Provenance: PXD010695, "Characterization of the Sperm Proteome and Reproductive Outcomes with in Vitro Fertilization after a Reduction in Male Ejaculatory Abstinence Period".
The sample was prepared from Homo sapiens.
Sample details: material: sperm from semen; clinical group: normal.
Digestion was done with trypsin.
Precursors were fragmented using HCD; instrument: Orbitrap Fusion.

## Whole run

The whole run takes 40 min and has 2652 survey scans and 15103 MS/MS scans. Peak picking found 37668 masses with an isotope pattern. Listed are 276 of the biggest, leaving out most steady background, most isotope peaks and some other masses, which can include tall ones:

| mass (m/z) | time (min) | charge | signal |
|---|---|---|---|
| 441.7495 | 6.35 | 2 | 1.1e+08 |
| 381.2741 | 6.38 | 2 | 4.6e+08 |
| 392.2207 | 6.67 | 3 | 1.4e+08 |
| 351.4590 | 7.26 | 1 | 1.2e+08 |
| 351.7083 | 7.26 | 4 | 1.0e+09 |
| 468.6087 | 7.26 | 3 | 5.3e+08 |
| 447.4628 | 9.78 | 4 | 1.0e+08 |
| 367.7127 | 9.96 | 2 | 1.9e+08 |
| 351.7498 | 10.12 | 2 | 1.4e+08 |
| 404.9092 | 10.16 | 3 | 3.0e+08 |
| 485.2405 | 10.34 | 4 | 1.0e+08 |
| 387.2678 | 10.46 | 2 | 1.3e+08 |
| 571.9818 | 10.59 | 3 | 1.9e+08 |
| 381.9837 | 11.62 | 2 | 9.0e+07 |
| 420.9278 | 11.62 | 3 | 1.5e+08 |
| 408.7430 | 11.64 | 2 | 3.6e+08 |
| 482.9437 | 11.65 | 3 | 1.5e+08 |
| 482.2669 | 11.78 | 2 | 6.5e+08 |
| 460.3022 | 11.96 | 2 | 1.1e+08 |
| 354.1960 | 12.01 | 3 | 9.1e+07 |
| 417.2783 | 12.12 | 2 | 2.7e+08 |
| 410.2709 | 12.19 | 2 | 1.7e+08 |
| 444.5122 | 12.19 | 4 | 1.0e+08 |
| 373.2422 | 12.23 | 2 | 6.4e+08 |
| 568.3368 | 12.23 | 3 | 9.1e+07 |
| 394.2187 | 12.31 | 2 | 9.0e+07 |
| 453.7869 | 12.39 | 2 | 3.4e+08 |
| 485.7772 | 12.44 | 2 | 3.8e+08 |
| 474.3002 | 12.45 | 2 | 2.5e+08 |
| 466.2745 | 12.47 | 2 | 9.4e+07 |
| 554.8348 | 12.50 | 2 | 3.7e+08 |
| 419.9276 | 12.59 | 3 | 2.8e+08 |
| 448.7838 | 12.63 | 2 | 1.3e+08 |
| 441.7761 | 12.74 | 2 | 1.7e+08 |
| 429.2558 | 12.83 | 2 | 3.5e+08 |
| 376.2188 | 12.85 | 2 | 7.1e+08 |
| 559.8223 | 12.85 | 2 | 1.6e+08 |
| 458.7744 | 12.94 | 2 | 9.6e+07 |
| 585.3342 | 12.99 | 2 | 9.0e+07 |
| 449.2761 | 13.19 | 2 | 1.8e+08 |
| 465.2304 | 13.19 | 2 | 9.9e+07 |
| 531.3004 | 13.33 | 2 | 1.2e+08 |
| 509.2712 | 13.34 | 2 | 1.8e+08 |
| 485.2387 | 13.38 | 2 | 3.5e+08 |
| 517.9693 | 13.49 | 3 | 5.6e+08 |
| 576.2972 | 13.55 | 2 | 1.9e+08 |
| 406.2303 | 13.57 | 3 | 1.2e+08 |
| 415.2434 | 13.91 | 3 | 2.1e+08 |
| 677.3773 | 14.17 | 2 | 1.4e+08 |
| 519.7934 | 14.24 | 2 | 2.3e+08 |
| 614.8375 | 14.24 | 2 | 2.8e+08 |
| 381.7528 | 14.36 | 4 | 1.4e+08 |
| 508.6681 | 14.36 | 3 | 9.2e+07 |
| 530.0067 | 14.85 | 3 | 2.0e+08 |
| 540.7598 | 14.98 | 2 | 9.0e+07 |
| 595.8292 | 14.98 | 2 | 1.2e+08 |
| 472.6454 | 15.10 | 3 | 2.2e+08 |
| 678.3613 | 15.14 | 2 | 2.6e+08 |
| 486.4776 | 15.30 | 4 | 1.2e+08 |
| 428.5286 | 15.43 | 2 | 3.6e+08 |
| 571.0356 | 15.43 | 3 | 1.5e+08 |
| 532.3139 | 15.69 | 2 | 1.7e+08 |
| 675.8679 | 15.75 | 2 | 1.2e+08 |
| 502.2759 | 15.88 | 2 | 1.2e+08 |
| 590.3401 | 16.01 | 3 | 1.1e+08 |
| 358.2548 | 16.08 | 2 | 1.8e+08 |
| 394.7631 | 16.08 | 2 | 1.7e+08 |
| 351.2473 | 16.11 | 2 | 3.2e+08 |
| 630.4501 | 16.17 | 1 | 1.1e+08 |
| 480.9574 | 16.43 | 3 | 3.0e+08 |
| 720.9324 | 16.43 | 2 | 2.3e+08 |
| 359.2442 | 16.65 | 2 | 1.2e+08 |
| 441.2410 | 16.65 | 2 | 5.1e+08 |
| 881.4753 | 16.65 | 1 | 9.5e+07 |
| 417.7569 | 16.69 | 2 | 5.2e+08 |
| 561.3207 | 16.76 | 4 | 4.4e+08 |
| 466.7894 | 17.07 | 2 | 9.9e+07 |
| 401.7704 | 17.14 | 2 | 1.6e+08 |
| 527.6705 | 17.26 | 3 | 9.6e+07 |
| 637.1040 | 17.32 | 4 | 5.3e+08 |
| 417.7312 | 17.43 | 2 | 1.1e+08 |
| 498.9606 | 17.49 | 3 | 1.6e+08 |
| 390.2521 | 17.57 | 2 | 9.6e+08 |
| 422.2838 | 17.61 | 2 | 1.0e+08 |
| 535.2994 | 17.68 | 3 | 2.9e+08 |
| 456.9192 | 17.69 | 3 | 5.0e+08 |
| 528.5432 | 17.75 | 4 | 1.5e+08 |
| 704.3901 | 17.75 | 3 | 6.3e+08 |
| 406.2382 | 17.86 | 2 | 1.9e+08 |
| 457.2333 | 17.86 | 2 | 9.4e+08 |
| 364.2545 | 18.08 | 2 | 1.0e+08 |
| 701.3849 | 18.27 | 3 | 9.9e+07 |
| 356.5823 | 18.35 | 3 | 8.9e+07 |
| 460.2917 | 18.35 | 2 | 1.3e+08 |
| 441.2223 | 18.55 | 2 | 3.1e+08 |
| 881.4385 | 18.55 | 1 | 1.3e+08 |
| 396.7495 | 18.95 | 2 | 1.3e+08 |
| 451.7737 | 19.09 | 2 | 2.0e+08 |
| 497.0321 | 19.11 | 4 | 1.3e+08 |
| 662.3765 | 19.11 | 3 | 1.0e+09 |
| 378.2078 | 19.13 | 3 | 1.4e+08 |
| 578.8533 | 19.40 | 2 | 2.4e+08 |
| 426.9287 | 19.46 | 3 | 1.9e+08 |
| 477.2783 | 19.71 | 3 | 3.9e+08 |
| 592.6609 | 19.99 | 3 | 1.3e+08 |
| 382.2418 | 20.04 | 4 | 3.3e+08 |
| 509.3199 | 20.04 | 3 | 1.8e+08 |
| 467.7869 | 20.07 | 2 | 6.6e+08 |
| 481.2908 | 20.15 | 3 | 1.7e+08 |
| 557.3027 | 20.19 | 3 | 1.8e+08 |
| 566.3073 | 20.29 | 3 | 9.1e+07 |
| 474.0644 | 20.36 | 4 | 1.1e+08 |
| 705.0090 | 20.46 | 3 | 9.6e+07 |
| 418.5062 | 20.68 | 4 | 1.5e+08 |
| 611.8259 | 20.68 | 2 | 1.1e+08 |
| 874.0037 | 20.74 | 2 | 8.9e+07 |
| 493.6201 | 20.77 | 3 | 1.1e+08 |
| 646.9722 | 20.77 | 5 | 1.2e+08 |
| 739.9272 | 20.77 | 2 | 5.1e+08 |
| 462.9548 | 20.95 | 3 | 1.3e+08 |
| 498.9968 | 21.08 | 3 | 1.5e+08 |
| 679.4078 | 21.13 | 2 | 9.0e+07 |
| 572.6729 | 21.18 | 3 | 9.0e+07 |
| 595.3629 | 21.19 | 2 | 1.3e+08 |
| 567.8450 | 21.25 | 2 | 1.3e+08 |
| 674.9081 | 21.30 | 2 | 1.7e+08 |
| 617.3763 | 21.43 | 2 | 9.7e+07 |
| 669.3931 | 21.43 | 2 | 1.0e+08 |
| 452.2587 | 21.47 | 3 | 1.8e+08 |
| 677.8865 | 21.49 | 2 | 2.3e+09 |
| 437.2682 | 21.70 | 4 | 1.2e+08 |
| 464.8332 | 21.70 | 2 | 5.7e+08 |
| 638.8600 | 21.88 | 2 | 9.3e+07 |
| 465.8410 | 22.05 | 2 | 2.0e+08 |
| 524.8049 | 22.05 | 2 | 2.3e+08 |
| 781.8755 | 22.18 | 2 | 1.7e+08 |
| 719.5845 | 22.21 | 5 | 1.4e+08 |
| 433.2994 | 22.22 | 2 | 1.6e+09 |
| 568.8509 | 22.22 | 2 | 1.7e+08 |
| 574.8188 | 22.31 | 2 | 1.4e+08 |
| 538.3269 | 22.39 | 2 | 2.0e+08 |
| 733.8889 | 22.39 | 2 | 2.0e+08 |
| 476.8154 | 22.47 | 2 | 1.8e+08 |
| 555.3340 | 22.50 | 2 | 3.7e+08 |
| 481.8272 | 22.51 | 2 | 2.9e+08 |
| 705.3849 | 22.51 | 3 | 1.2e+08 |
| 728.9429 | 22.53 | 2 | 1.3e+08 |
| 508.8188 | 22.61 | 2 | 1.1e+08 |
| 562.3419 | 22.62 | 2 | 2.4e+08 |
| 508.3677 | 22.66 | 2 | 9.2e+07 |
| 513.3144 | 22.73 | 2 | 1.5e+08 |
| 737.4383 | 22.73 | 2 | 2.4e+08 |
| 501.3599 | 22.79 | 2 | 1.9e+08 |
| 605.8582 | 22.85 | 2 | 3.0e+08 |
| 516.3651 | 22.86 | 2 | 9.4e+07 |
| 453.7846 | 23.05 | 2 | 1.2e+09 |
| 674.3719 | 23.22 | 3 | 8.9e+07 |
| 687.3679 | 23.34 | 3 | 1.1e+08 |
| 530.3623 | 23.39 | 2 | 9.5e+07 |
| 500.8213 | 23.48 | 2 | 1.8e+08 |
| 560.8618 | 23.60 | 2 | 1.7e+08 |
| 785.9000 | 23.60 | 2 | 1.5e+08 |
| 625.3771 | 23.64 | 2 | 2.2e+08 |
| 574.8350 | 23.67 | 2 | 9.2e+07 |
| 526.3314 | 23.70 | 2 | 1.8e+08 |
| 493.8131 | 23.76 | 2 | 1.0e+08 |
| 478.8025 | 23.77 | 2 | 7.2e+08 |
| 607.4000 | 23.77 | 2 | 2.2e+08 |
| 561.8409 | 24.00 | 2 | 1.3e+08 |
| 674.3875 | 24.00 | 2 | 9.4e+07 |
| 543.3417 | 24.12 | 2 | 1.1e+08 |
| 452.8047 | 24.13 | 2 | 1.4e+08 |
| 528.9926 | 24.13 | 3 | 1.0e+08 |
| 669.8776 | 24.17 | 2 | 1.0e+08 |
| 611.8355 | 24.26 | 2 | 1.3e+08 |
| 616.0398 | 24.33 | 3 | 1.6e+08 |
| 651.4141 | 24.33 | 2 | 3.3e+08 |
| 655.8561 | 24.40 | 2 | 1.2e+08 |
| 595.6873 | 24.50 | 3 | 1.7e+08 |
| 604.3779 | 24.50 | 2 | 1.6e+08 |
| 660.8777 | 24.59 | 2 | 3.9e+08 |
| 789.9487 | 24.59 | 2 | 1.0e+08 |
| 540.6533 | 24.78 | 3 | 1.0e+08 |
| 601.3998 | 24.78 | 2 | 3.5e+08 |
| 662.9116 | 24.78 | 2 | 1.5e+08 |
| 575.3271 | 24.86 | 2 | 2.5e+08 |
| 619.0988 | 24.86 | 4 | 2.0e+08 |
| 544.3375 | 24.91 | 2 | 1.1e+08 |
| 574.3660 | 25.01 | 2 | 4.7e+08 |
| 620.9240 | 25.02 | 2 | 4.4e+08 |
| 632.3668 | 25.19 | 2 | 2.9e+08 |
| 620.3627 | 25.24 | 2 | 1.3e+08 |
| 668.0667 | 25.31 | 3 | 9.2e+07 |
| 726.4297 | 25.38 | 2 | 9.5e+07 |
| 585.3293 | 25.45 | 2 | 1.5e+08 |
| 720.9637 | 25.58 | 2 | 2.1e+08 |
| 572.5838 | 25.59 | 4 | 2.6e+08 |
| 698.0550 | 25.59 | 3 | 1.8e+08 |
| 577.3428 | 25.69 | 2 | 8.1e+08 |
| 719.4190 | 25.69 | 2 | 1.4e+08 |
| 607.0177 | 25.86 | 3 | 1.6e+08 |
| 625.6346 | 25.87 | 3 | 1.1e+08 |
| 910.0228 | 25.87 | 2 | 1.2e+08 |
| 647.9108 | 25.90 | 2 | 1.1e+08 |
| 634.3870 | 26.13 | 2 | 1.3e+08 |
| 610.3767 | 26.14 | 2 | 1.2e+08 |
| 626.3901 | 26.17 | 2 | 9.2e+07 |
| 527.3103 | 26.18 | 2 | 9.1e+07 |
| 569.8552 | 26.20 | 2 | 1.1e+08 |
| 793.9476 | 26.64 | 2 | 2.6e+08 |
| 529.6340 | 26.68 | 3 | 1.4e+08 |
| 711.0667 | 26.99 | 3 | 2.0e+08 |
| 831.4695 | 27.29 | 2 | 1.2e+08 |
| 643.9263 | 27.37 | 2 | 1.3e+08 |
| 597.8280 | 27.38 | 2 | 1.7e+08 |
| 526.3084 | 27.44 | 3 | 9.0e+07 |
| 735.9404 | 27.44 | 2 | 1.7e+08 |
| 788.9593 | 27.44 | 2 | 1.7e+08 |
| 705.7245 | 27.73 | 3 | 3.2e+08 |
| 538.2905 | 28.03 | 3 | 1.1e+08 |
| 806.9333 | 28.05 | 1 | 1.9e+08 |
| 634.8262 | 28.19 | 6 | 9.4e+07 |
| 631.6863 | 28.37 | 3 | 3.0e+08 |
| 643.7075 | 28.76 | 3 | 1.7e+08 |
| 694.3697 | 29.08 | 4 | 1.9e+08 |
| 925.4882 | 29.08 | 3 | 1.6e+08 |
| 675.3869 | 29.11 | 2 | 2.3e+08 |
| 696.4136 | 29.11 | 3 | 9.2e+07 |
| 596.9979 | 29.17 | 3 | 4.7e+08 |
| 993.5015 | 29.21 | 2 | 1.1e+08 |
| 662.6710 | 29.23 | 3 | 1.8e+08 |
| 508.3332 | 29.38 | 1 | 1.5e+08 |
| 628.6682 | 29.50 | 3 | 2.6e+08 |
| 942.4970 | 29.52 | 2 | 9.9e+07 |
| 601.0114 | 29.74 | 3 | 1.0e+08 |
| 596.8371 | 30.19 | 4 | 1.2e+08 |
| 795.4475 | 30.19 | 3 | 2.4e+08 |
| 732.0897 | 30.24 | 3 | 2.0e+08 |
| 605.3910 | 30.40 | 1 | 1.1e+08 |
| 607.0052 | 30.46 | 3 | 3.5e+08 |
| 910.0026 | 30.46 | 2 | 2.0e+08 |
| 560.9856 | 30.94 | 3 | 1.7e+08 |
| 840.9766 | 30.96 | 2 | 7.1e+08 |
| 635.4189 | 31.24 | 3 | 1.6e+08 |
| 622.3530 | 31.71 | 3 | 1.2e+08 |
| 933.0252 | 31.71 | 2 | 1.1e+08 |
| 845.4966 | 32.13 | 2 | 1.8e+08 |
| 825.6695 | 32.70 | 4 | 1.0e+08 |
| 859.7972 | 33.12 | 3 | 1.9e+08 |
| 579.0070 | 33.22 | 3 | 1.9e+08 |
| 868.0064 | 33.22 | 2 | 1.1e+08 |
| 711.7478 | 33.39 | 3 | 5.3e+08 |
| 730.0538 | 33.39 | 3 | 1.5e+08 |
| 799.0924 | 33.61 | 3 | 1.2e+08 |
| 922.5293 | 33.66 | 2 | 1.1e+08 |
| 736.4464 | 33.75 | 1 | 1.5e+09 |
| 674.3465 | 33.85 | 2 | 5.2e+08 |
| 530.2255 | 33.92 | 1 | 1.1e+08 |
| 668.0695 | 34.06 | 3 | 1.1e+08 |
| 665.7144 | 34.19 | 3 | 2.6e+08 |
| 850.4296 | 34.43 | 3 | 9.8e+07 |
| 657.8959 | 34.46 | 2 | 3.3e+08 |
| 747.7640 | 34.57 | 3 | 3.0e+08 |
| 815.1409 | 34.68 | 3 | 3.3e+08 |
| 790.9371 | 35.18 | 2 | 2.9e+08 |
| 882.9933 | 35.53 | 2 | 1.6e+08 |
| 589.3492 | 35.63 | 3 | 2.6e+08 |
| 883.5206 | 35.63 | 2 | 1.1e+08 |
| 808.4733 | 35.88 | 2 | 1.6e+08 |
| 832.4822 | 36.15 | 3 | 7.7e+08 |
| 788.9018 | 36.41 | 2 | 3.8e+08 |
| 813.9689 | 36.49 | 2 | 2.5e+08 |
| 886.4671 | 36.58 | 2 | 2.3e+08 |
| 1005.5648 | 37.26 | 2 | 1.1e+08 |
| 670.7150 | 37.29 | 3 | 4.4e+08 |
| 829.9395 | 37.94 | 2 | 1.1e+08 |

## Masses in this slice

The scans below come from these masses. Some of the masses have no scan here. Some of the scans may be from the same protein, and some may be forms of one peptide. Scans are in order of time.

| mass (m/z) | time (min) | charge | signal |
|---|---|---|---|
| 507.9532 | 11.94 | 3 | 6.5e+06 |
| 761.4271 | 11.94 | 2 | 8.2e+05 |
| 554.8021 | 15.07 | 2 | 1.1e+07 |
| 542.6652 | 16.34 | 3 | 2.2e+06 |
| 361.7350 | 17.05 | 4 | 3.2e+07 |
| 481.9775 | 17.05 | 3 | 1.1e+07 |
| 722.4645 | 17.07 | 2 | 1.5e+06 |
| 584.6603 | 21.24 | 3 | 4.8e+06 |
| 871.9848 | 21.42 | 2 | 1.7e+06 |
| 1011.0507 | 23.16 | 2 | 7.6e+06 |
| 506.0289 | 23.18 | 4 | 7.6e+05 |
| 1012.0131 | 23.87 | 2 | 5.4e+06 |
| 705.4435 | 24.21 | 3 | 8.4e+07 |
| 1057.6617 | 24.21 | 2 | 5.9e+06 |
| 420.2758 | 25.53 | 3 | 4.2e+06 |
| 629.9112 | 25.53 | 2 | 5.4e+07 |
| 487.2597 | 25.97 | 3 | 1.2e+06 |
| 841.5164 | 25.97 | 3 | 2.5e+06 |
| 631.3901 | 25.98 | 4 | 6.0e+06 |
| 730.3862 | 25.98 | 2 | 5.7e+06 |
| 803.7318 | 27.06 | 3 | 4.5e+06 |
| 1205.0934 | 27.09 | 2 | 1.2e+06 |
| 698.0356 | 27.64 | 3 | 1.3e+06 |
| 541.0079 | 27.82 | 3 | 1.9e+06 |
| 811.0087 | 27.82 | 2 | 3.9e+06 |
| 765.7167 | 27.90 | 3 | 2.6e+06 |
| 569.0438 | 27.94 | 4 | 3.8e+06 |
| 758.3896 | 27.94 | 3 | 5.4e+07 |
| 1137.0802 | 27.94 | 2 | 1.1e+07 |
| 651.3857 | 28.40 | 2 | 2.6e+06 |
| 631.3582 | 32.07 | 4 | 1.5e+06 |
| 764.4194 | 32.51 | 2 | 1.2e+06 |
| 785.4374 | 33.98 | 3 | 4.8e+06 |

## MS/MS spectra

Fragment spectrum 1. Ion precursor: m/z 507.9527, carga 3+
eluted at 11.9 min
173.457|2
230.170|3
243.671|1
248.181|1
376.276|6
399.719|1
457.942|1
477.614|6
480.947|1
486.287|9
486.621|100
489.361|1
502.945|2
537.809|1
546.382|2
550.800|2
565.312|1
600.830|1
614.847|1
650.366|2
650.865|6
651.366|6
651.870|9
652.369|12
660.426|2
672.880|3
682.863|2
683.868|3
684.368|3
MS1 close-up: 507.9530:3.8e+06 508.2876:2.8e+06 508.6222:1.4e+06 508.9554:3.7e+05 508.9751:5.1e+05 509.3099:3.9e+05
Matches: {"[TMT6plex]-AM[Oxidation]REENGLK[TMT6plex]": "high"}
Fragment assignments:
- 376.276: y1+
- 489.361: y2+
- 546.382: y3+
- 660.426: y4+
- 537.809: y7++
- 486.621: precursor-CH4SO+++
- 230.170: whole tag

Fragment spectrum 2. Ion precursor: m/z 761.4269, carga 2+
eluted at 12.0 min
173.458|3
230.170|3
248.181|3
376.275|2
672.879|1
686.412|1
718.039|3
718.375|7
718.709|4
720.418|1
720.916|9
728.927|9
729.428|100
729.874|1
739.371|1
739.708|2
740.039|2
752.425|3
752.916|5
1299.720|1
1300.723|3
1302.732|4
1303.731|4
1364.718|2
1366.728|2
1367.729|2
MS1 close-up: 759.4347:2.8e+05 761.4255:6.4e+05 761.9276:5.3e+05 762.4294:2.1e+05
Matches: {"[TMT6plex]-AM[Oxidation]REENGLK[TMT6plex]": "low"}
Fragment assignments:
- 376.275: y1+
- 729.428: precursor-CH4SO++
- 752.425: precursor-H2O++
- 752.916: precursor-NH3++
- 230.170: whole tag

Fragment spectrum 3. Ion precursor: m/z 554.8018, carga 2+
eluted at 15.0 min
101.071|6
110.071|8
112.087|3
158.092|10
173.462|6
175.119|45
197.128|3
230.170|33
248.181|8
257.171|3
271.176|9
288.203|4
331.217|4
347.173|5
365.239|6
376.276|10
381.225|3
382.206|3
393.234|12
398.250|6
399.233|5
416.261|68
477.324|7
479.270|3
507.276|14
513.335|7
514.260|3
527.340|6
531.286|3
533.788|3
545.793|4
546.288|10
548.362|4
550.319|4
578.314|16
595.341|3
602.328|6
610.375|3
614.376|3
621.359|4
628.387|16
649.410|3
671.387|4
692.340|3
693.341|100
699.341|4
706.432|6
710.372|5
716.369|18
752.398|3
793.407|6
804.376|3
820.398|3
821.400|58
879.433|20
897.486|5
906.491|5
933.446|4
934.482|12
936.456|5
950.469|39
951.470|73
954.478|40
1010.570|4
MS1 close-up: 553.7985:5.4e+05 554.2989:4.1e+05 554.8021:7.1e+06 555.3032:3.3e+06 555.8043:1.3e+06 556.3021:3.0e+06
Matches: {"[TMT6plex]-YNADQIR": "very high"}
Fragment assignments:
- 175.119: y1+
- 288.203: y2+
- 416.261: y3+
- 531.286: y4+
- 602.328: y5+
- 716.369: y6+
- 393.234: b1+
- 507.276: b2+
- 578.314: b3+
- 693.341: b4+
- 821.400: b5+
- 934.482: b6+
- 158.092: y1-NH3+
- 271.176: y2-NH3+
- 398.250: y3-H2O+
- 399.233: y3-NH3+
- 514.260: y4-NH3+
- 699.341: y6-NH3+
- 804.376: b5-NH3+
- 365.239: a1+
- 550.319: a3+
- 793.407: a5+
- 906.491: a6+
- 545.793: precursor-H2O++
- 546.288: precursor-NH3++
- 101.071: immonium Q
- 112.087: immonium R-NH3
- 230.170: whole tag

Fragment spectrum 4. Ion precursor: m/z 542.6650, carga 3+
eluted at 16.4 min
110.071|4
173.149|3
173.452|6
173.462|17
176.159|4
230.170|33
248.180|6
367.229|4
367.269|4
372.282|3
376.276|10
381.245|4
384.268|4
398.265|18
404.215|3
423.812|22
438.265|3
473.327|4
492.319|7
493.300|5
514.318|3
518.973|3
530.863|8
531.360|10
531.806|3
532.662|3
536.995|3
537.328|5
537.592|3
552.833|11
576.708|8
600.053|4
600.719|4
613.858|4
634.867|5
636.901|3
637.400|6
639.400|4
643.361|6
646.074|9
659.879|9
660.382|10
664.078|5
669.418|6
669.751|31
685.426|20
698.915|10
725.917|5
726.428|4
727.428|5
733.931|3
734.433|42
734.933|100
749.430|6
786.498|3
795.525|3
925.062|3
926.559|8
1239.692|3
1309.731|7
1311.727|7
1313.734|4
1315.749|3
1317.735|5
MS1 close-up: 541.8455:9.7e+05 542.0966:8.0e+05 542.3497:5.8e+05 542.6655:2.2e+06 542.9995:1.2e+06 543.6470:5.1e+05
Matches: {"[TMT6plex]-GINESYK[TMT6plex]K[TMT6plex]": "high"}
Fragment assignments:
- 376.276: y1+
- 367.269: y2++
- 492.319: y4++
- 613.858: y6++
- 514.318: b3+
- 643.361: b4+
- 372.282: a2+
- 536.995: precursor-NH3+++
- 230.170: whole tag
- 537.328: precursor-NH3+++ isotope

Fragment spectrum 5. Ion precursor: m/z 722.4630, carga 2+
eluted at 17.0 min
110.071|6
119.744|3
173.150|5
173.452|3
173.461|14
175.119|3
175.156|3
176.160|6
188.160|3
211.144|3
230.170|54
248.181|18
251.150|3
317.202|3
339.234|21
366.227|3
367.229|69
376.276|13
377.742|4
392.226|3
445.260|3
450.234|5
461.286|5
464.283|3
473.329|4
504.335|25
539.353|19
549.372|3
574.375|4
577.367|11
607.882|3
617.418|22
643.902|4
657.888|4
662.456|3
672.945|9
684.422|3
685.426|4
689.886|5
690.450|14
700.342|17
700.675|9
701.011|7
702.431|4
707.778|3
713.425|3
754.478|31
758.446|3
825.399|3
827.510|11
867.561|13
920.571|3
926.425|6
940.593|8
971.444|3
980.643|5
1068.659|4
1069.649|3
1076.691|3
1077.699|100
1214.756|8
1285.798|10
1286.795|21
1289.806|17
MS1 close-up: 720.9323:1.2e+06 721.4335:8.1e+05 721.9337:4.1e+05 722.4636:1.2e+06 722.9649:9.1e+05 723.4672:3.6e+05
Matches: {"[TMT6plex]-HPLLHIQK[TMT6plex]": "very high"}
Fragment assignments:
- 376.276: y1+
- 504.335: y2+
- 617.418: y3+
- 754.478: y4+
- 377.742: y4++
- 867.561: y5+
- 980.643: y6+
- 1077.699: y7+
- 539.353: y7++
- 367.229: b1+
- 464.283: b2+
- 577.367: b3+
- 690.450: b4+
- 827.510: b5+
- 940.593: b6+
- 1068.659: b7+
- 339.234: a1+
- 549.372: a3+
- 662.456: a4+
- 211.144: PL internal
- 251.150: LH internal
- 461.286: PLLH internal
- 574.375: PLLHI internal
- 702.431: PLLHIQ internal
- 110.071: immonium H
- 230.170: whole tag

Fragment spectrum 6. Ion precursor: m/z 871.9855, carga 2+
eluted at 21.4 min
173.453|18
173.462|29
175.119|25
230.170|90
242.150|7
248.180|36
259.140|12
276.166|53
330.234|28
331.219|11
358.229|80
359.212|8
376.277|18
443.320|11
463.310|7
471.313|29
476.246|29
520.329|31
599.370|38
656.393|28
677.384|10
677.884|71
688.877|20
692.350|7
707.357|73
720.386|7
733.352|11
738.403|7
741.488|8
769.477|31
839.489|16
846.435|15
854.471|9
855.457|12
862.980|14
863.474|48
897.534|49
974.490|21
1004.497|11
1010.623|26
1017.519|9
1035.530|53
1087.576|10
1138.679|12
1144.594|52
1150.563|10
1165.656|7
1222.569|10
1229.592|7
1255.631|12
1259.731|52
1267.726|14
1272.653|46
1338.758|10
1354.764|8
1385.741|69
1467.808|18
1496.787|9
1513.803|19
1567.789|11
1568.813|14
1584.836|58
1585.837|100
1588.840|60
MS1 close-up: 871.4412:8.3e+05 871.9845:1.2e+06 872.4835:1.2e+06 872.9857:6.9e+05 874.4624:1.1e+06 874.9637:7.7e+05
Matches: {"[TMT6plex]-QLQGIQIQEAETR": "very high"}
Fragment assignments:
- 175.119: y1+
- 276.166: y2+
- 476.246: y4+
- 733.352: y6+
- 846.435: y7+
- 974.490: y8+
- 1087.576: y9+
- 1144.594: y10+
- 1272.653: y11+
- 1385.741: y12+
- 358.229: b1+
- 471.313: b2+
- 599.370: b3+
- 656.393: b4+
- 769.477: b5+
- 897.534: b6+
- 1010.623: b7+
- 1138.679: b8+
- 1267.726: b9+
- 1338.758: b10+
- 1467.808: b11+
- 259.140: y2-NH3+
- 1255.631: y11-NH3+
- 330.234: a1+
- 443.320: a2+
- 862.980: precursor-H2O++
- 863.474: precursor-NH3++
- 242.150: LQ internal
- 230.170: whole tag

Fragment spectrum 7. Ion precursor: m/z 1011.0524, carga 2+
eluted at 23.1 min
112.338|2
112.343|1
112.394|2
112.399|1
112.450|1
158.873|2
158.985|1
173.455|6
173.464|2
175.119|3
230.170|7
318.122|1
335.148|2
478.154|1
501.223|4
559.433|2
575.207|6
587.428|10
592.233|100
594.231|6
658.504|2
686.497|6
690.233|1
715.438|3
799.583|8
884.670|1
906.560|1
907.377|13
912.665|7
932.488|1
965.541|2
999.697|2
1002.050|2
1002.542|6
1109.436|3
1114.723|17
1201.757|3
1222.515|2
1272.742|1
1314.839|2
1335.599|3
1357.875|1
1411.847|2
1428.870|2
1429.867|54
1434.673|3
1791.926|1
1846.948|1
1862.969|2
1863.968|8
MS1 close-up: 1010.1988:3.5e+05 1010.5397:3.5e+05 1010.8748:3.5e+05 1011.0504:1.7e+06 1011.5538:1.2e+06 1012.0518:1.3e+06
Matches: {"[TMT6plex]-K[TMT6plex]VLISDSLDPC[Carbamidomethyl]C[Carbamidomethyl]R": "very high"}
Fragment assignments:
- 175.119: y1+
- 335.148: y2+
- 592.233: y4+
- 907.377: y7+
- 1109.436: y9+
- 1222.515: y10+
- 1335.599: y11+
- 1434.673: y12+
- 587.428: b1+
- 686.497: b2+
- 799.583: b3+
- 912.665: b4+
- 999.697: b5+
- 1114.723: b6+
- 1201.757: b7+
- 1314.839: b8+
- 1429.867: b9+
- 715.438: b9++
- 318.122: y2-NH3+
- 478.154: y3-NH3+
- 575.207: y4-NH3+
- 690.233: y5-NH3+
- 1411.847: b9-H2O+
- 559.433: a1+
- 658.504: a2+
- 884.670: a4+
- 1002.050: precursor-H2O++
- 1002.542: precursor-NH3++
- 230.170: whole tag

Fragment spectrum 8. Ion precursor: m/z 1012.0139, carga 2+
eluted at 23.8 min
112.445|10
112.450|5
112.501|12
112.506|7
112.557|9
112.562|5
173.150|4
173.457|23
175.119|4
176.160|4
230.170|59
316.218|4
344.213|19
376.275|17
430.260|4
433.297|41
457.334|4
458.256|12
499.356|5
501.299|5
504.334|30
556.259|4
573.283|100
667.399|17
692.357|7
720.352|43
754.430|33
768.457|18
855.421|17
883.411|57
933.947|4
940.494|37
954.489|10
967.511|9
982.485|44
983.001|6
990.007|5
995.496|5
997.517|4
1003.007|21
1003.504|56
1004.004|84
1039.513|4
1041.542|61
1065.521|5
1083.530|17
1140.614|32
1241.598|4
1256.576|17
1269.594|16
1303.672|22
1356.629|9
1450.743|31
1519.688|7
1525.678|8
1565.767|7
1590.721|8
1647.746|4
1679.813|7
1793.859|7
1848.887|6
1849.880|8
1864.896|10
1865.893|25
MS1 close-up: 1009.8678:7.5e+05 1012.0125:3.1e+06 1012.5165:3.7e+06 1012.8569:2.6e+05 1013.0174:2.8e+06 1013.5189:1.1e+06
Matches: {"[TMT6plex]-NNDFYVTGESYAGK[TMT6plex]": "very high"}
Fragment assignments:
- 376.275: y1+
- 433.297: y2+
- 504.334: y3+
- 667.399: y4+
- 754.430: y5+
- 940.494: y7+
- 1041.542: y8+
- 1140.614: y9+
- 1303.672: y10+
- 1450.743: y11+
- 1565.767: y12+
- 1679.813: y13+
- 344.213: b1+
- 458.256: b2+
- 573.283: b3+
- 720.352: b4+
- 883.411: b5+
- 982.485: b6+
- 1083.530: b7+
- 1269.594: b9+
- 1356.629: b10+
- 1519.688: b11+
- 1590.721: b12+
- 1647.746: b13+
- 556.259: b3-NH3+
- 1065.521: b7-H2O+
- 316.218: a1+
- 430.260: a2+
- 692.357: a4+
- 855.421: a5+
- 954.489: a6+
- 1241.598: a9+
- 1003.007: precursor-H2O++
- 1003.504: precursor-NH3++
- 230.170: whole tag
- 1004.004: precursor-NH3++ isotope

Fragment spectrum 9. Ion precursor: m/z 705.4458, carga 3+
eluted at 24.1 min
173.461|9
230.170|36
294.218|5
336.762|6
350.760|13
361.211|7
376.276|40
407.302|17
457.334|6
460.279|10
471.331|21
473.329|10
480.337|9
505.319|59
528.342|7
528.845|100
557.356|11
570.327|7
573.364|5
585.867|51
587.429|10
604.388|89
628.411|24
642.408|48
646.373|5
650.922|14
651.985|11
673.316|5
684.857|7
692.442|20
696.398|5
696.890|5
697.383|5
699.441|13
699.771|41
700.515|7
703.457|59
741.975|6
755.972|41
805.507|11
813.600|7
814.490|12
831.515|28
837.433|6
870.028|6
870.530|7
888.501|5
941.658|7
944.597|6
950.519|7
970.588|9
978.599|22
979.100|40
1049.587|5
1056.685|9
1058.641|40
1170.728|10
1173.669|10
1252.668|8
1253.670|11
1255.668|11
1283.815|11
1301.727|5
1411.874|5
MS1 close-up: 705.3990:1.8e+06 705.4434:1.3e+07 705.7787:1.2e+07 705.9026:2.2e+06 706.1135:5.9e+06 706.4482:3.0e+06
Matches: {"[TMT6plex]-K[TMT6plex]ILQDGGLQVVEK[TMT6plex]": "very high"}
Fragment assignments:
- 376.276: y1+
- 505.319: y2+
- 604.388: y3+
- 703.457: y4+
- 831.515: y5+
- 944.597: y6+
- 1058.641: y8+
- 1173.669: y9+
- 1301.727: y10+
- 587.429: b1+
- 294.218: b1++
- 700.515: b2+
- 350.760: b2++
- 813.600: b3+
- 407.302: b3++
- 941.658: b4+
- 471.331: b4++
- 1056.685: b5+
- 528.845: b5++
- 557.356: b6++
- 1170.728: b7+
- 585.867: b7++
- 1283.815: b8+
- 642.408: b8++
- 1411.874: b9+
- 755.972: b10++
- 805.507: b11++
- 870.028: b12++
- 814.490: y5-NH3+
- 699.441: precursor-H2O+++
- 699.771: precursor-NH3+++
- 230.170: whole tag
- 870.530: b12++ isotope
Likely co-fragmented peptide: [TMT6plex]-MVLSNMEK[TMT6plex], 2+, precursor 705.40. Ions: b2+ 460.279, b3+ 573.364, y5+ 837.433, y6+ 950.519, y7+ 1049.587

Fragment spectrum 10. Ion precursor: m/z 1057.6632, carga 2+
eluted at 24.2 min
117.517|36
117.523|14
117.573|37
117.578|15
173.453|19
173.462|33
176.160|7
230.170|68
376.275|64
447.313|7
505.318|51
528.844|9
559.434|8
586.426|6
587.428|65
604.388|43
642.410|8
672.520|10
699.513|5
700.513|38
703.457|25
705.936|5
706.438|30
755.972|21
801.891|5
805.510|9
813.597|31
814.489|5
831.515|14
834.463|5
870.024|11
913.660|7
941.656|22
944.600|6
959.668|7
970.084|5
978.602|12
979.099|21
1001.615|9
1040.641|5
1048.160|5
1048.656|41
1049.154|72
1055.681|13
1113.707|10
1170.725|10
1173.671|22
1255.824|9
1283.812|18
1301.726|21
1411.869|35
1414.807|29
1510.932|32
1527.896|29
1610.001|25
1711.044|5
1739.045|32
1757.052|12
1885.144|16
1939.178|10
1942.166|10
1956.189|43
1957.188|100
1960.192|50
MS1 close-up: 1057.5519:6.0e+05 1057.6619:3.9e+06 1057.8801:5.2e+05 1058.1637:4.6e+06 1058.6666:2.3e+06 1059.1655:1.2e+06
Same neutral mass as scan 9, in a different charge state and at about the same time. Recurring here: that scan's y1+, y2+, y3+, y4+, y5+, y6+, y9+ and y10+.
Matches: {"[TMT6plex]-K[TMT6plex]ILQDGGLQVVEK[TMT6plex]": "very high"}
Fragment assignments:
- 376.275: y1+
- 505.318: y2+
- 604.388: y3+
- 703.457: y4+
- 831.515: y5+
- 944.600: y6+
- 1001.615: y7+
- 1173.671: y9+
- 1301.726: y10+
- 1414.807: y11+
- 1527.896: y12+
- 587.428: b1+
- 700.513: b2+
- 813.597: b3+
- 941.656: b4+
- 1113.707: b6+
- 1170.725: b7+
- 1283.812: b8+
- 642.410: b8++
- 1411.869: b9+
- 706.438: b9++
- 1510.932: b10+
- 755.972: b10++
- 1610.001: b11+
- 805.510: b11++
- 1739.045: b12+
- 870.024: b12++
- 814.489: y5-NH3+
- 1040.641: y8-H2O+
- 559.434: a1+
- 672.520: a2+
- 913.660: a4+
- 1711.044: a12+
- 1048.656: precursor-H2O++
- 1049.154: precursor-NH3++
- 230.170: whole tag

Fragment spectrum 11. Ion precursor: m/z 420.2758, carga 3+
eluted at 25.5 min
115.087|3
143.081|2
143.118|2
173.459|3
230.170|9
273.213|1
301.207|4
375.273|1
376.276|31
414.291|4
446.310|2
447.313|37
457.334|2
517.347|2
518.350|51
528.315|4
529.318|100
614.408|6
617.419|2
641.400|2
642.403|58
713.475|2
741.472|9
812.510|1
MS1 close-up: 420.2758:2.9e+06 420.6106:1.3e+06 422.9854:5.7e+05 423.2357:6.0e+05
Matches: {"[TMT6plex]-ALDLVAAK[TMT6plex]": "very high"}
Fragment assignments:
- 376.276: y1+
- 447.313: y2+
- 518.350: y3+
- 617.419: y4+
- 301.207: b1+
- 414.291: b2+
- 529.318: b3+
- 642.403: b4+
- 741.472: b5+
- 812.510: b6+
- 713.475: y5-NH3+
- 273.213: a1+
- 614.408: a4+
- 115.087: AA-CO internal
- 143.081: AA internal
- 230.170: whole tag

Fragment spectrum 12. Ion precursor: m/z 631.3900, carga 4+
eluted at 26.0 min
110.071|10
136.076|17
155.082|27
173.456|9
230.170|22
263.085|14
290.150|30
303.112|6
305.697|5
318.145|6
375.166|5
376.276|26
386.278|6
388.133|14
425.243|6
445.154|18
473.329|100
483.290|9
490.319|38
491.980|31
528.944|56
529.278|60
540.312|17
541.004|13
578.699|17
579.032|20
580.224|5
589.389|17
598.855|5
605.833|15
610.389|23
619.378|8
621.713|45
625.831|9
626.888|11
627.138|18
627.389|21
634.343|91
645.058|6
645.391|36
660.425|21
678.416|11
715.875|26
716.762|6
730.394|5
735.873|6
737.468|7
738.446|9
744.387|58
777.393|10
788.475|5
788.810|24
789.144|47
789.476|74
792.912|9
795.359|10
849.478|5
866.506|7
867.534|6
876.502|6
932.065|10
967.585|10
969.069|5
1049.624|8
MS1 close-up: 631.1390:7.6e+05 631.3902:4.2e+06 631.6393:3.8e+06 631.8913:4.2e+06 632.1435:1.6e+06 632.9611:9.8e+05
Matches: {"[TMT6plex]-K[TMT6plex]IATEK[TMT6plex]DFLEAVNK[TMT6plex]": "very high"}
Fragment assignments:
- 376.276: y1+
- 490.319: y2+
- 589.389: y3+
- 660.425: y4+
- 1049.624: y7+
- 876.502: y11++
- 386.278: b3++
- 737.468: b7++
- 491.980: b7+++
- 541.004: b8+++
- 578.699: b9+++
- 932.065: b10++
- 621.713: b10+++
- 967.585: b11++
- 645.391: b11+++
- 678.416: b12+++
- 626.888: precursor-H2O++++
- 627.138: precursor-NH3++++
- 230.170: whole tag
- 579.032: b9+++ isotope
- 627.389: precursor-NH3++++ isotope

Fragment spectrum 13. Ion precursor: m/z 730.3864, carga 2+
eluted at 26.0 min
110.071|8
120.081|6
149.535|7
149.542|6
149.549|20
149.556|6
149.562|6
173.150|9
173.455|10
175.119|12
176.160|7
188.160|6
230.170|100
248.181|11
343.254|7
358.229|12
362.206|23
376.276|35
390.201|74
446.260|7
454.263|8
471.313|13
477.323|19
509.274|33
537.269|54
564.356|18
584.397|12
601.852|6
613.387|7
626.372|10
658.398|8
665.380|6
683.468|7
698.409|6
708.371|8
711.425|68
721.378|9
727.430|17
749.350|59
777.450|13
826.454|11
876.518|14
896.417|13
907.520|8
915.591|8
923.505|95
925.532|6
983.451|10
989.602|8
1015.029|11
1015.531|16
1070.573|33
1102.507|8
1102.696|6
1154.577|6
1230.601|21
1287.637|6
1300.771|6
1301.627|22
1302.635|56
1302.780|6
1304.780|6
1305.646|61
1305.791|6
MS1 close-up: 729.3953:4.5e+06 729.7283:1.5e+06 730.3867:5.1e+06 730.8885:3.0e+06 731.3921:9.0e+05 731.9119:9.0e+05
Matches: {"[TMT6plex]-C[Carbamidomethyl]FPDFSTK[TMT6plex]": "very high"}
Fragment assignments:
- 376.276: y1+
- 477.323: y2+
- 564.356: y3+
- 711.425: y4+
- 826.454: y5+
- 923.505: y6+
- 1070.573: y7+
- 390.201: b1+
- 537.269: b2+
- 749.350: b4+
- 896.417: b5+
- 983.451: b6+
- 362.206: a1+
- 509.274: a2+
- 721.378: precursor-H2O++
- 120.081: immonium F
- 230.170: whole tag

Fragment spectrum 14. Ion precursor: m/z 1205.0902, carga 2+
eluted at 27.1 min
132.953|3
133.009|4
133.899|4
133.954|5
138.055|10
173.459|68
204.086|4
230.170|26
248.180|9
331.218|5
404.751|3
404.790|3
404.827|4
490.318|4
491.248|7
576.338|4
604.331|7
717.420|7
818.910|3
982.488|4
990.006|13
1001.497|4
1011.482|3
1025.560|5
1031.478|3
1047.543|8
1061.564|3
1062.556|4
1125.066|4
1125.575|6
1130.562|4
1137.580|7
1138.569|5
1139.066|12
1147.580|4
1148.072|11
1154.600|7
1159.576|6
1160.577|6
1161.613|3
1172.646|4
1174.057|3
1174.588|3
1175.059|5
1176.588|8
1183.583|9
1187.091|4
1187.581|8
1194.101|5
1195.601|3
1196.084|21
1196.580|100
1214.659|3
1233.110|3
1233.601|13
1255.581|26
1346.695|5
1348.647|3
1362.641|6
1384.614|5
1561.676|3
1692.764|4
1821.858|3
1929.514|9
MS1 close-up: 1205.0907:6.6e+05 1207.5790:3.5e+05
Matches: {"[TMT6plex]-TC[Carbamidomethyl]LLNETGDEPFQYK[TMT6plex]N with a sodium ion in place of a proton (+21.982 Da) (unlocalised)": "high"}
Fragment assignments:
- 490.318: y2+
- 1025.560: y6+
- 1154.600: y7+
- 1348.647: y9+
- 1692.764: y12+
- 331.218: b1+
- 491.248: b2+
- 604.331: b3+
- 717.420: b4+
- 1255.581: b9+
- 1384.614: b10+
- 1139.066: b15++
- 1137.580: y7-NH3+
- 1031.478: y15-NH3++
- 1130.562: b15-NH3++
- 576.338: a3+
- 1196.084: precursor-H2O++
- 1196.580: precursor-NH3++
- 230.170: whole tag

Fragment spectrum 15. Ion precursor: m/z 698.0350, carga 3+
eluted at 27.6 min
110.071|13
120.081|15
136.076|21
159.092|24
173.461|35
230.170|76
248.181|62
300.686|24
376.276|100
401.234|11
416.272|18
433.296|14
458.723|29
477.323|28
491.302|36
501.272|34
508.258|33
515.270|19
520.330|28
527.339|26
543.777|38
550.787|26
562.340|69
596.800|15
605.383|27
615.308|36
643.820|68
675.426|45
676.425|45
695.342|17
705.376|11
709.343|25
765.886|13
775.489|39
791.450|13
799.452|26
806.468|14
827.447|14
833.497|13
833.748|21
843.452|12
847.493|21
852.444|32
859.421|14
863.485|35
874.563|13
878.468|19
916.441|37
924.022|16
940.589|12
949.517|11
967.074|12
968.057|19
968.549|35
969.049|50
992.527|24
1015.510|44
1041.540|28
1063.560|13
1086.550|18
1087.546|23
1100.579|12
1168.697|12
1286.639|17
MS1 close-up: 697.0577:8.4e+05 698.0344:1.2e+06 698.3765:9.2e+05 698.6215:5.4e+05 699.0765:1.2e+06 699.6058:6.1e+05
Matches: {"[TMT6plex]-RVDENWAEGMLADK[TMT6plex]": "very high"}
Fragment assignments:
- 376.276: y1+
- 491.302: y2+
- 562.340: y3+
- 675.426: y4+
- 806.468: y5+
- 863.485: y6+
- 992.527: y7+
- 1063.560: y8+
- 300.686: b3++
- 843.452: b5+
- 515.270: b6++
- 1100.579: b7+
- 550.787: b7++
- 615.308: b8++
- 1286.639: b9+
- 643.820: b9++
- 709.343: b10++
- 765.886: b11++
- 159.092: immonium W
- 230.170: whole tag

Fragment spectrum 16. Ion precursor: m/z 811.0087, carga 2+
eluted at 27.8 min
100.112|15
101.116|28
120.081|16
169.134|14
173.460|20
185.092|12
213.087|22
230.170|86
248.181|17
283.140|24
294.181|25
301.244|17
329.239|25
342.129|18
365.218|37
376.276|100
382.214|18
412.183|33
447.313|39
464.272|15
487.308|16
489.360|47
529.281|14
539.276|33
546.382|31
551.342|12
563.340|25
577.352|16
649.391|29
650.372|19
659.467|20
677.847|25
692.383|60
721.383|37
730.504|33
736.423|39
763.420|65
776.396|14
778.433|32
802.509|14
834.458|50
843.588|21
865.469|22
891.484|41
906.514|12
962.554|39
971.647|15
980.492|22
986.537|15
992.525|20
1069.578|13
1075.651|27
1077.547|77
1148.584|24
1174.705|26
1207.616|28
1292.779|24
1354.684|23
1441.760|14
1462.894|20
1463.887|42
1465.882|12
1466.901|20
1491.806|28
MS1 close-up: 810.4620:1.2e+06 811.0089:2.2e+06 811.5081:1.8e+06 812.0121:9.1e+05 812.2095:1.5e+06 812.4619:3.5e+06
Matches: {"[TMT6plex]-VGTYQLAIVAK[TMT6plex]": "very high"}
Fragment assignments:
- 376.276: y1+
- 447.313: y2+
- 546.382: y3+
- 659.467: y4+
- 730.504: y5+
- 843.588: y6+
- 971.647: y7+
- 1292.779: y10+
- 329.239: b1+
- 487.308: b3+
- 650.372: b4+
- 778.433: b5+
- 962.554: b7+
- 1174.705: b9+
- 301.244: a1+
- 230.170: whole tag

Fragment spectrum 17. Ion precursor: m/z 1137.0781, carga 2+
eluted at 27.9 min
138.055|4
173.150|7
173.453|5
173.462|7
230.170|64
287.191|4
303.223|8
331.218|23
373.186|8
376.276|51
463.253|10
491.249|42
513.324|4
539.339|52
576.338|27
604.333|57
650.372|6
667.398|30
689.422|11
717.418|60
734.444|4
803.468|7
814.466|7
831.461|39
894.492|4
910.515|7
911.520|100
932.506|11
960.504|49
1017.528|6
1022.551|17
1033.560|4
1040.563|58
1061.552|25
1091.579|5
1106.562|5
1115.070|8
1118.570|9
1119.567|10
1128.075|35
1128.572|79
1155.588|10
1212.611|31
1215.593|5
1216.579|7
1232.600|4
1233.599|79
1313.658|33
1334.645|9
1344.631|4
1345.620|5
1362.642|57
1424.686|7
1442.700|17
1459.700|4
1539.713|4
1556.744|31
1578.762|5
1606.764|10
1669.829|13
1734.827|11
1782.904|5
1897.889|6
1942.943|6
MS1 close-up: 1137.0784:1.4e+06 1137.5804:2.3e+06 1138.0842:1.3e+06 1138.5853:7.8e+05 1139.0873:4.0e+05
Against scan 14, this peptide measures about 136.02 Da lighter. Shared peaks include scan 14's b1+, b2+, b3+ and b4+. Shifted by that mass: that scan's y9+ to 1212.611 (y8+ here), y12+ to 1556.744 (y11+ here).
Matches: {"[TMT6plex]-TC[Carbamidomethyl]LLNETGDEPFQYK[TMT6plex]": "very high"}
Fragment assignments:
- 376.276: y1+
- 539.339: y2+
- 667.398: y3+
- 814.466: y4+
- 911.520: y5+
- 1040.563: y6+
- 1155.588: y7+
- 1212.611: y8+
- 1313.658: y9+
- 1442.700: y10+
- 1556.744: y11+
- 1669.829: y12+
- 1782.904: y13+
- 1942.943: y14+
- 331.218: b1+
- 491.249: b2+
- 604.333: b3+
- 717.418: b4+
- 831.461: b5+
- 960.504: b6+
- 1061.552: b7+
- 1118.570: b8+
- 1233.599: b9+
- 1362.642: b10+
- 1459.700: b11+
- 1606.764: b12+
- 1734.827: b13+
- 1897.889: b14+
- 650.372: y3-NH3+
- 894.492: y5-NH3+
- 1022.551: y6-H2O+
- 1424.686: y10-H2O+
- 1539.713: y11-NH3+
- 1215.593: b9-H2O+
- 1216.579: b9-NH3+
- 1344.631: b10-H2O+
- 1345.620: b10-NH3+
- 303.223: a1+
- 463.253: a2+
- 576.338: a3+
- 689.422: a4+
- 803.468: a5+
- 932.506: a6+
- 1033.560: a7+
- 1334.645: a10+
- 1578.762: a12+
- 1128.075: precursor-H2O++
- 1128.572: precursor-NH3++
- 373.186: PFQ internal
- 230.170: whole tag
- 1119.567: b8+ isotope

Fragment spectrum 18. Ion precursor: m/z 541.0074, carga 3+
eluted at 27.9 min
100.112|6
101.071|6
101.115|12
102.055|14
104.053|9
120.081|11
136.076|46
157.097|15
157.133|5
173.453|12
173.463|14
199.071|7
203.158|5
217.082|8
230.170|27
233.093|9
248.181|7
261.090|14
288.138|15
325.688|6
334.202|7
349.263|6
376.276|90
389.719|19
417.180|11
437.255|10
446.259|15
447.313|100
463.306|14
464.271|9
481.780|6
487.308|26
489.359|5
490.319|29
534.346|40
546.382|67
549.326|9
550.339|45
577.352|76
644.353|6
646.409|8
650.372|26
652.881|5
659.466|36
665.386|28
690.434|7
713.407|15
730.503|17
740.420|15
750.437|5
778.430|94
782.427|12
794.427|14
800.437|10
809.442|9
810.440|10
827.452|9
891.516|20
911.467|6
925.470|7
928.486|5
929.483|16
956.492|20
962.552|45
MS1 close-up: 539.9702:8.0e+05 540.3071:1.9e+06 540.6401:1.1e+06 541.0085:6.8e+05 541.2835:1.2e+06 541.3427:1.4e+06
Same neutral mass as scan 16, in a different charge state and at about the same time. Shared peaks include that scan's b4+, b5+, b7+, y1+, y2+, y3+, y4+ and y5+.
Matches: {"[TMT6plex]-VGTYQLAIVAK[TMT6plex]": "very high"}
Fragment assignments:
- 376.276: y1+
- 447.313: y2+
- 546.382: y3+
- 659.466: y4+
- 730.503: y5+
- 487.308: b3+
- 650.372: b4+
- 778.430: b5+
- 891.516: b6+
- 962.552: b7+
- 750.437: a5+
- 101.071: immonium Q
- 136.076: immonium Y
- 230.170: whole tag

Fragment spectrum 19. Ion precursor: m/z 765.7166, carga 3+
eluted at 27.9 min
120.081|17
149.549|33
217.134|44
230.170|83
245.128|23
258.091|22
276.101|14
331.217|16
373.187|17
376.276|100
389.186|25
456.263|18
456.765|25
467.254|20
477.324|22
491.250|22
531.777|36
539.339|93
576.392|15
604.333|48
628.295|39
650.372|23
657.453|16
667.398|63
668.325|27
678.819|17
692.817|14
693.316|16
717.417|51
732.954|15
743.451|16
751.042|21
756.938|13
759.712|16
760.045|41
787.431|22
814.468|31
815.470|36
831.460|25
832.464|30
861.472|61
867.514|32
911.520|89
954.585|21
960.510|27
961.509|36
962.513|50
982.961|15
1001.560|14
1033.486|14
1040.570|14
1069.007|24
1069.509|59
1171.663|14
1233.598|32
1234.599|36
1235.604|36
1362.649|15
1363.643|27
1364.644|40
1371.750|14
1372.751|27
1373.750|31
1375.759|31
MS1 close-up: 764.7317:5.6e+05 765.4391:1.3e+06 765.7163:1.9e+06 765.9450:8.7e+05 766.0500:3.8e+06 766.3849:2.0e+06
Compared with scan 17, this peptide measures about 21.99 Da heavier. The peaks in common include scan 17's b5+, b6+, b9+, y1+, y2+, y3+, y4+ and y5+. Moved by the same mass: that scan's y8+ to 1234.599.
Matches: {"[TMT6plex]-TC[Carbamidomethyl]LLNETGDEPFQYK[TMT6plex] + a sodium ion in place of a proton (+21.982 Da) (site open)": "high"}
Fragment assignments:
- 376.276: y1+
- 539.339: y2+
- 667.398: y3+
- 814.468: y4+
- 911.520: y5+
- 456.263: y5++
- 531.777: y6++
- 1234.599: y8+
- 668.325: y9++
- 982.961: y14++
- 331.217: b1+
- 491.250: b2+
- 604.333: b3+
- 717.417: b4+
- 831.460: b5+
- 960.510: b6+
- 1233.598: b9+
- 650.372: y3-NH3+
- 759.712: precursor-H2O+++
- 760.045: precursor-NH3+++
- 217.134: PF-CO internal
- 245.128: PF internal
- 373.187: PFQ internal
- 120.081: immonium F
- 230.170: whole tag
- 1235.604: y8+ isotope

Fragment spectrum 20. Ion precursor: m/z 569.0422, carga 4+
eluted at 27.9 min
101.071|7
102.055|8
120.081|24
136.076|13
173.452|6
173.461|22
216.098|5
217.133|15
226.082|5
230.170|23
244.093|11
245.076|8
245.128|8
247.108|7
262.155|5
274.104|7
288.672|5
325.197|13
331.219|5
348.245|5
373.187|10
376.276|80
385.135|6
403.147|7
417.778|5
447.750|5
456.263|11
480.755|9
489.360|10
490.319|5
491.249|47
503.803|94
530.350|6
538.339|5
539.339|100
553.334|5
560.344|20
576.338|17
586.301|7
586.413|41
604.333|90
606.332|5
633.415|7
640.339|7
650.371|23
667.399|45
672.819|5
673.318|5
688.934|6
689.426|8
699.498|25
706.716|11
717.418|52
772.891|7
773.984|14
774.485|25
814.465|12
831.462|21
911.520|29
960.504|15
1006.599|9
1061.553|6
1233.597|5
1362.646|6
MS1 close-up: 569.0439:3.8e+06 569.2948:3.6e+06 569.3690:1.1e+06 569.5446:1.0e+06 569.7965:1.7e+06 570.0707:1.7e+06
Same neutral mass as scan 17, in a different charge state and at about the same time. Shared peaks include that scan's b7+, b9+, b10+, y1+, y2+, y3+, y4+ and y5+.
Matches: {"[TMT6plex]-TC[Carbamidomethyl]LLNETGDEPFQYK[TMT6plex]": "very high"}
Fragment assignments:
- 376.276: y1+
- 539.339: y2+
- 667.399: y3+
- 814.465: y4+
- 911.520: y5+
- 456.263: y5++
- 331.219: b1+
- 491.249: b2+
- 604.333: b3+
- 717.418: b4+
- 831.462: b5+
- 960.504: b6+
- 1061.553: b7+
- 1233.597: b9+
- 1362.646: b10+
- 650.371: y3-NH3+
- 447.750: y5-NH3++
- 576.338: a3+
- 689.426: a4+
- 216.098: NE-CO internal
- 217.133: PF-CO internal
- 226.082: NE-H2O internal
- 244.093: NE internal
- 245.076: DE internal
- 245.128: PF internal
- 274.104: TGD internal
- 373.187: PFQ internal
- 403.147: ETGD internal
- 101.071: immonium Q
- 102.055: immonium E
- 120.081: immonium F
- 136.076: immonium Y
- 230.170: whole tag

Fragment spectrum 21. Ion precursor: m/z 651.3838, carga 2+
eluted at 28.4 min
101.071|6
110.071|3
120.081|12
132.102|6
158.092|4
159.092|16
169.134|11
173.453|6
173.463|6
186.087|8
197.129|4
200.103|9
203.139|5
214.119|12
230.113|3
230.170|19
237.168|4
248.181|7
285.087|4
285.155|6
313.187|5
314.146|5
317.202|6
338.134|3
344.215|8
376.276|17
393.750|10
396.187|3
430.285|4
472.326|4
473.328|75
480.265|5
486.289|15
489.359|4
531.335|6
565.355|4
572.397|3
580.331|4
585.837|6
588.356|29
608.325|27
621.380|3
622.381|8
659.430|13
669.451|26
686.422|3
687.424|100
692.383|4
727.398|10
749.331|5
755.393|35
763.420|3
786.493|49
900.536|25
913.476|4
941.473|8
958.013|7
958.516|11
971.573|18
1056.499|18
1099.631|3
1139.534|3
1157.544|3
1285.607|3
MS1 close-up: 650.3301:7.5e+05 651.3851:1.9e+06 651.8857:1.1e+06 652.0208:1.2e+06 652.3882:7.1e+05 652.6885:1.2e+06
Matches: {"[TMT6plex]-SLTGVVNAQAL": "very high"}
Fragment assignments:
- 132.102: y1+
- 203.139: y2+
- 317.202: b1+
- 430.285: b2+
- 531.335: b3+
- 588.356: b4+
- 687.424: b5+
- 786.493: b6+
- 900.536: b7+
- 971.573: b8+
- 1099.631: b9+
- 313.187: y3-H2O+
- 659.430: a5+
- 285.155: VNA internal
- 314.146: NAQ internal
- 101.071: immonium Q
- 230.170: whole tag

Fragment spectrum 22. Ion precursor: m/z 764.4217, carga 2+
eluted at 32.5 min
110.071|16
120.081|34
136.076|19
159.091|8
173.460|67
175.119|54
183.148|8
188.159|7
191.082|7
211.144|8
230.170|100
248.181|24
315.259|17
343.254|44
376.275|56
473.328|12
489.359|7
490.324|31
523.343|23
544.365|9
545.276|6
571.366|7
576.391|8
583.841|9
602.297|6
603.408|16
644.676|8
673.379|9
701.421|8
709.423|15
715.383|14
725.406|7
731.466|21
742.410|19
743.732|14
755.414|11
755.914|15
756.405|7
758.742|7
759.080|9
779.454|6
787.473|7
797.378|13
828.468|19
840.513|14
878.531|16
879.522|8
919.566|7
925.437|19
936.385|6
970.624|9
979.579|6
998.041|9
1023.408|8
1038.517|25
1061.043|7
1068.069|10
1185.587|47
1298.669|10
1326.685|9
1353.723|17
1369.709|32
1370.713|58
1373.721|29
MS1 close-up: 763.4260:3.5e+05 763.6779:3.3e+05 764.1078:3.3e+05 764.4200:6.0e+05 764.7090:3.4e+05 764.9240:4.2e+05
Matches: {"[TMT6plex]-LFLQFTTGTDR": "very high"}
Fragment assignments:
- 175.119: y1+
- 797.378: y7+
- 925.437: y8+
- 1038.517: y9+
- 1185.587: y10+
- 343.254: b1+
- 490.324: b2+
- 603.408: b3+
- 731.466: b4+
- 878.531: b5+
- 979.579: b6+
- 1353.723: b10+
- 315.259: a1+
- 755.414: precursor-H2O++
- 755.914: precursor-NH3++
- 120.081: immonium F
- 230.170: whole tag

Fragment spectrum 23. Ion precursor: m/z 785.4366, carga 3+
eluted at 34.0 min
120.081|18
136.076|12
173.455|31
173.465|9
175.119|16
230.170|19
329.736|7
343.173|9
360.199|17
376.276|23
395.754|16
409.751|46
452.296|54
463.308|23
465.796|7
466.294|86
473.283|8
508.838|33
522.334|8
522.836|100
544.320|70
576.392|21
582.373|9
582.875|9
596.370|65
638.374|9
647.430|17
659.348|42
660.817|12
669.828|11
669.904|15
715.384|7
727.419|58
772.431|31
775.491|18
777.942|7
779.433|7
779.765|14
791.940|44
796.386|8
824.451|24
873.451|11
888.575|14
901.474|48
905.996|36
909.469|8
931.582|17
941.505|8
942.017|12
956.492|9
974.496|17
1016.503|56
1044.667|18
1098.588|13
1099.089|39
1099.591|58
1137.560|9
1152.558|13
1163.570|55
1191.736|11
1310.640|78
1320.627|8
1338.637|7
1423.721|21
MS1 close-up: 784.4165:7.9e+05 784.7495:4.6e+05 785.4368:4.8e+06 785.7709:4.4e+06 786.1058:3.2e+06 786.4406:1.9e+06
Matches: {"[TMT6plex]-K[TMT6plex]AC[Carbamidomethyl]LIFFDEIDAIGGAR": "very high"}
Fragment assignments:
- 175.119: y1+
- 360.199: y4+
- 473.283: y5+
- 544.320: y6+
- 659.348: y7+
- 772.431: y8+
- 901.474: y9+
- 1016.503: y10+
- 1163.570: y11+
- 1310.640: y12+
- 1423.721: y13+
- 329.736: b2++
- 409.751: b3++
- 931.582: b4+
- 466.294: b4++
- 1044.667: b5+
- 522.836: b5++
- 1191.736: b6+
- 596.370: b6++
- 669.904: b7++
- 727.419: b8++
- 791.940: b9++
- 905.996: b11++
- 941.505: b12++
- 343.173: y4-NH3+
- 779.433: precursor-H2O+++
- 779.765: precursor-NH3+++
- 120.081: immonium F
- 230.170: whole tag

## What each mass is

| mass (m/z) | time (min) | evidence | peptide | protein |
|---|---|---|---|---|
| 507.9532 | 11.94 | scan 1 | [TMT6plex]-AM[Oxidation]REENGLK[TMT6plex] | GLUL |
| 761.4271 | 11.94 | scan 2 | [TMT6plex]-AM[Oxidation]REENGLK[TMT6plex] (uncertain) | GLUL, if the peptide is right |
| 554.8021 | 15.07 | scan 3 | [TMT6plex]-YNADQIR | UBE3A |
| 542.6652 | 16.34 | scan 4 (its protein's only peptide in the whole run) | [TMT6plex]-GINESYK[TMT6plex]K[TMT6plex] | PPT1 (rests on one peptide) |
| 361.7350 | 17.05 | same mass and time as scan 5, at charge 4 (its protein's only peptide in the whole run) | [TMT6plex]-HPLLHIQK[TMT6plex] | ERP44 (rests on one peptide) |
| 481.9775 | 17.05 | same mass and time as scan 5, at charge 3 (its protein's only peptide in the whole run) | [TMT6plex]-HPLLHIQK[TMT6plex] | ERP44 (rests on one peptide) |
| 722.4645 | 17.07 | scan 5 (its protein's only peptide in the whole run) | [TMT6plex]-HPLLHIQK[TMT6plex] | ERP44 (rests on one peptide) |
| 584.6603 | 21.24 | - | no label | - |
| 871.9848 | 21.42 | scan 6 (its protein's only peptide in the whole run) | [TMT6plex]-QLQGIQIQEAETR | RABEP1 (rests on one peptide) |
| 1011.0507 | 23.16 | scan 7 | [TMT6plex]-K[TMT6plex]VLISDSLDPC[Carbamidomethyl]C[Carbamidomethyl]R | PHGDH |
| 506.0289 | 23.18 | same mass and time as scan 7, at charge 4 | [TMT6plex]-K[TMT6plex]VLISDSLDPC[Carbamidomethyl]C[Carbamidomethyl]R | PHGDH |
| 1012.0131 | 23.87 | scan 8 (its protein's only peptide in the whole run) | [TMT6plex]-NNDFYVTGESYAGK[TMT6plex] | CPVL (rests on one peptide) |
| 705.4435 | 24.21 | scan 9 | [TMT6plex]-K[TMT6plex]ILQDGGLQVVEK[TMT6plex] | PHGDH |
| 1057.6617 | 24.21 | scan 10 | [TMT6plex]-K[TMT6plex]ILQDGGLQVVEK[TMT6plex] | PHGDH |
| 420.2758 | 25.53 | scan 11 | [TMT6plex]-ALDLVAAK[TMT6plex] | PSMD3 |
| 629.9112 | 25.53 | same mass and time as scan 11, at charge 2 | [TMT6plex]-ALDLVAAK[TMT6plex] | PSMD3 |
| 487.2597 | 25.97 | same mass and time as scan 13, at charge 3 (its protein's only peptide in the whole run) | [TMT6plex]-C[Carbamidomethyl]FPDFSTK[TMT6plex] | SLC44A5 (rests on one peptide) |
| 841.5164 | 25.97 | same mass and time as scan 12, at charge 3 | [TMT6plex]-K[TMT6plex]IATEK[TMT6plex]DFLEAVNK[TMT6plex] | PSMC2 |
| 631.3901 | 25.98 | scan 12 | [TMT6plex]-K[TMT6plex]IATEK[TMT6plex]DFLEAVNK[TMT6plex] | PSMC2 |
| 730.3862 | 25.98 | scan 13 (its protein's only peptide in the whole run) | [TMT6plex]-C[Carbamidomethyl]FPDFSTK[TMT6plex] | SLC44A5 (rests on one peptide) |
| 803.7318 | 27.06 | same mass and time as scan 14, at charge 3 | [TMT6plex]-TC[Carbamidomethyl]LLNETGDEPFQYK[TMT6plex]N, carrying a sodium ion in place of a proton (+21.982 Da) at an undetermined site | GLUL |
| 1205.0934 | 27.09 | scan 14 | [TMT6plex]-TC[Carbamidomethyl]LLNETGDEPFQYK[TMT6plex]N and a sodium ion in place of a proton (+21.982 Da), position not fixed by the fragments | GLUL |
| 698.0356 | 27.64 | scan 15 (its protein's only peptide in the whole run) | [TMT6plex]-RVDENWAEGMLADK[TMT6plex] | SH3RF1 (rests on one peptide) |
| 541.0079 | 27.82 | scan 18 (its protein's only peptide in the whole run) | [TMT6plex]-VGTYQLAIVAK[TMT6plex] | MRI1 (rests on one peptide) |
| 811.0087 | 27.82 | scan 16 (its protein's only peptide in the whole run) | [TMT6plex]-VGTYQLAIVAK[TMT6plex] | MRI1 (rests on one peptide) |
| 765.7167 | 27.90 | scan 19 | [TMT6plex]-TC[Carbamidomethyl]LLNETGDEPFQYK[TMT6plex] plus a sodium ion in place of a proton (+21.982 Da), site not determined | GLUL |
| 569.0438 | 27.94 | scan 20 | [TMT6plex]-TC[Carbamidomethyl]LLNETGDEPFQYK[TMT6plex] | GLUL |
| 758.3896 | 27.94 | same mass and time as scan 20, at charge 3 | [TMT6plex]-TC[Carbamidomethyl]LLNETGDEPFQYK[TMT6plex] | GLUL |
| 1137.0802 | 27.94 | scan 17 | [TMT6plex]-TC[Carbamidomethyl]LLNETGDEPFQYK[TMT6plex] | GLUL |
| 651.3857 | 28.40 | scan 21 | [TMT6plex]-SLTGVVNAQAL | PHGDH |
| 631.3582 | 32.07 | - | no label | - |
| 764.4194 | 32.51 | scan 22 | [TMT6plex]-LFLQFTTGTDR | UBE3A |
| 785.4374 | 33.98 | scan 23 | [TMT6plex]-K[TMT6plex]AC[Carbamidomethyl]LIFFDEIDAIGGAR | PSMC2 |

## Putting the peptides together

- Scans 1, 14, 17, 19 and 20: 3 peptides of Glutamine synthetase (GLUL, P15104). These scans cover residues 260-268 and 358-373 of its 373 residues. Scan 2 may belong here too.
- Scans 3 and 22: 2 peptides of Ubiquitin-protein ligase E3A (UBE3A, Q05086). These scans cover residues 331-337 and 804-814 of its 875 residues.
- Scans 7, 9, 10 and 21: 3 peptides of D-3-phosphoglycerate dehydrogenase (PHGDH, O43175). These scans cover residues 8-33 and 311-321 of its 533 residues.
- Scans 12 and 23: 2 peptides of 26S proteasome regulatory subunit 7 (PSMC2, P35998). These scans cover residues 268-284 and 402-415 of its 433 residues.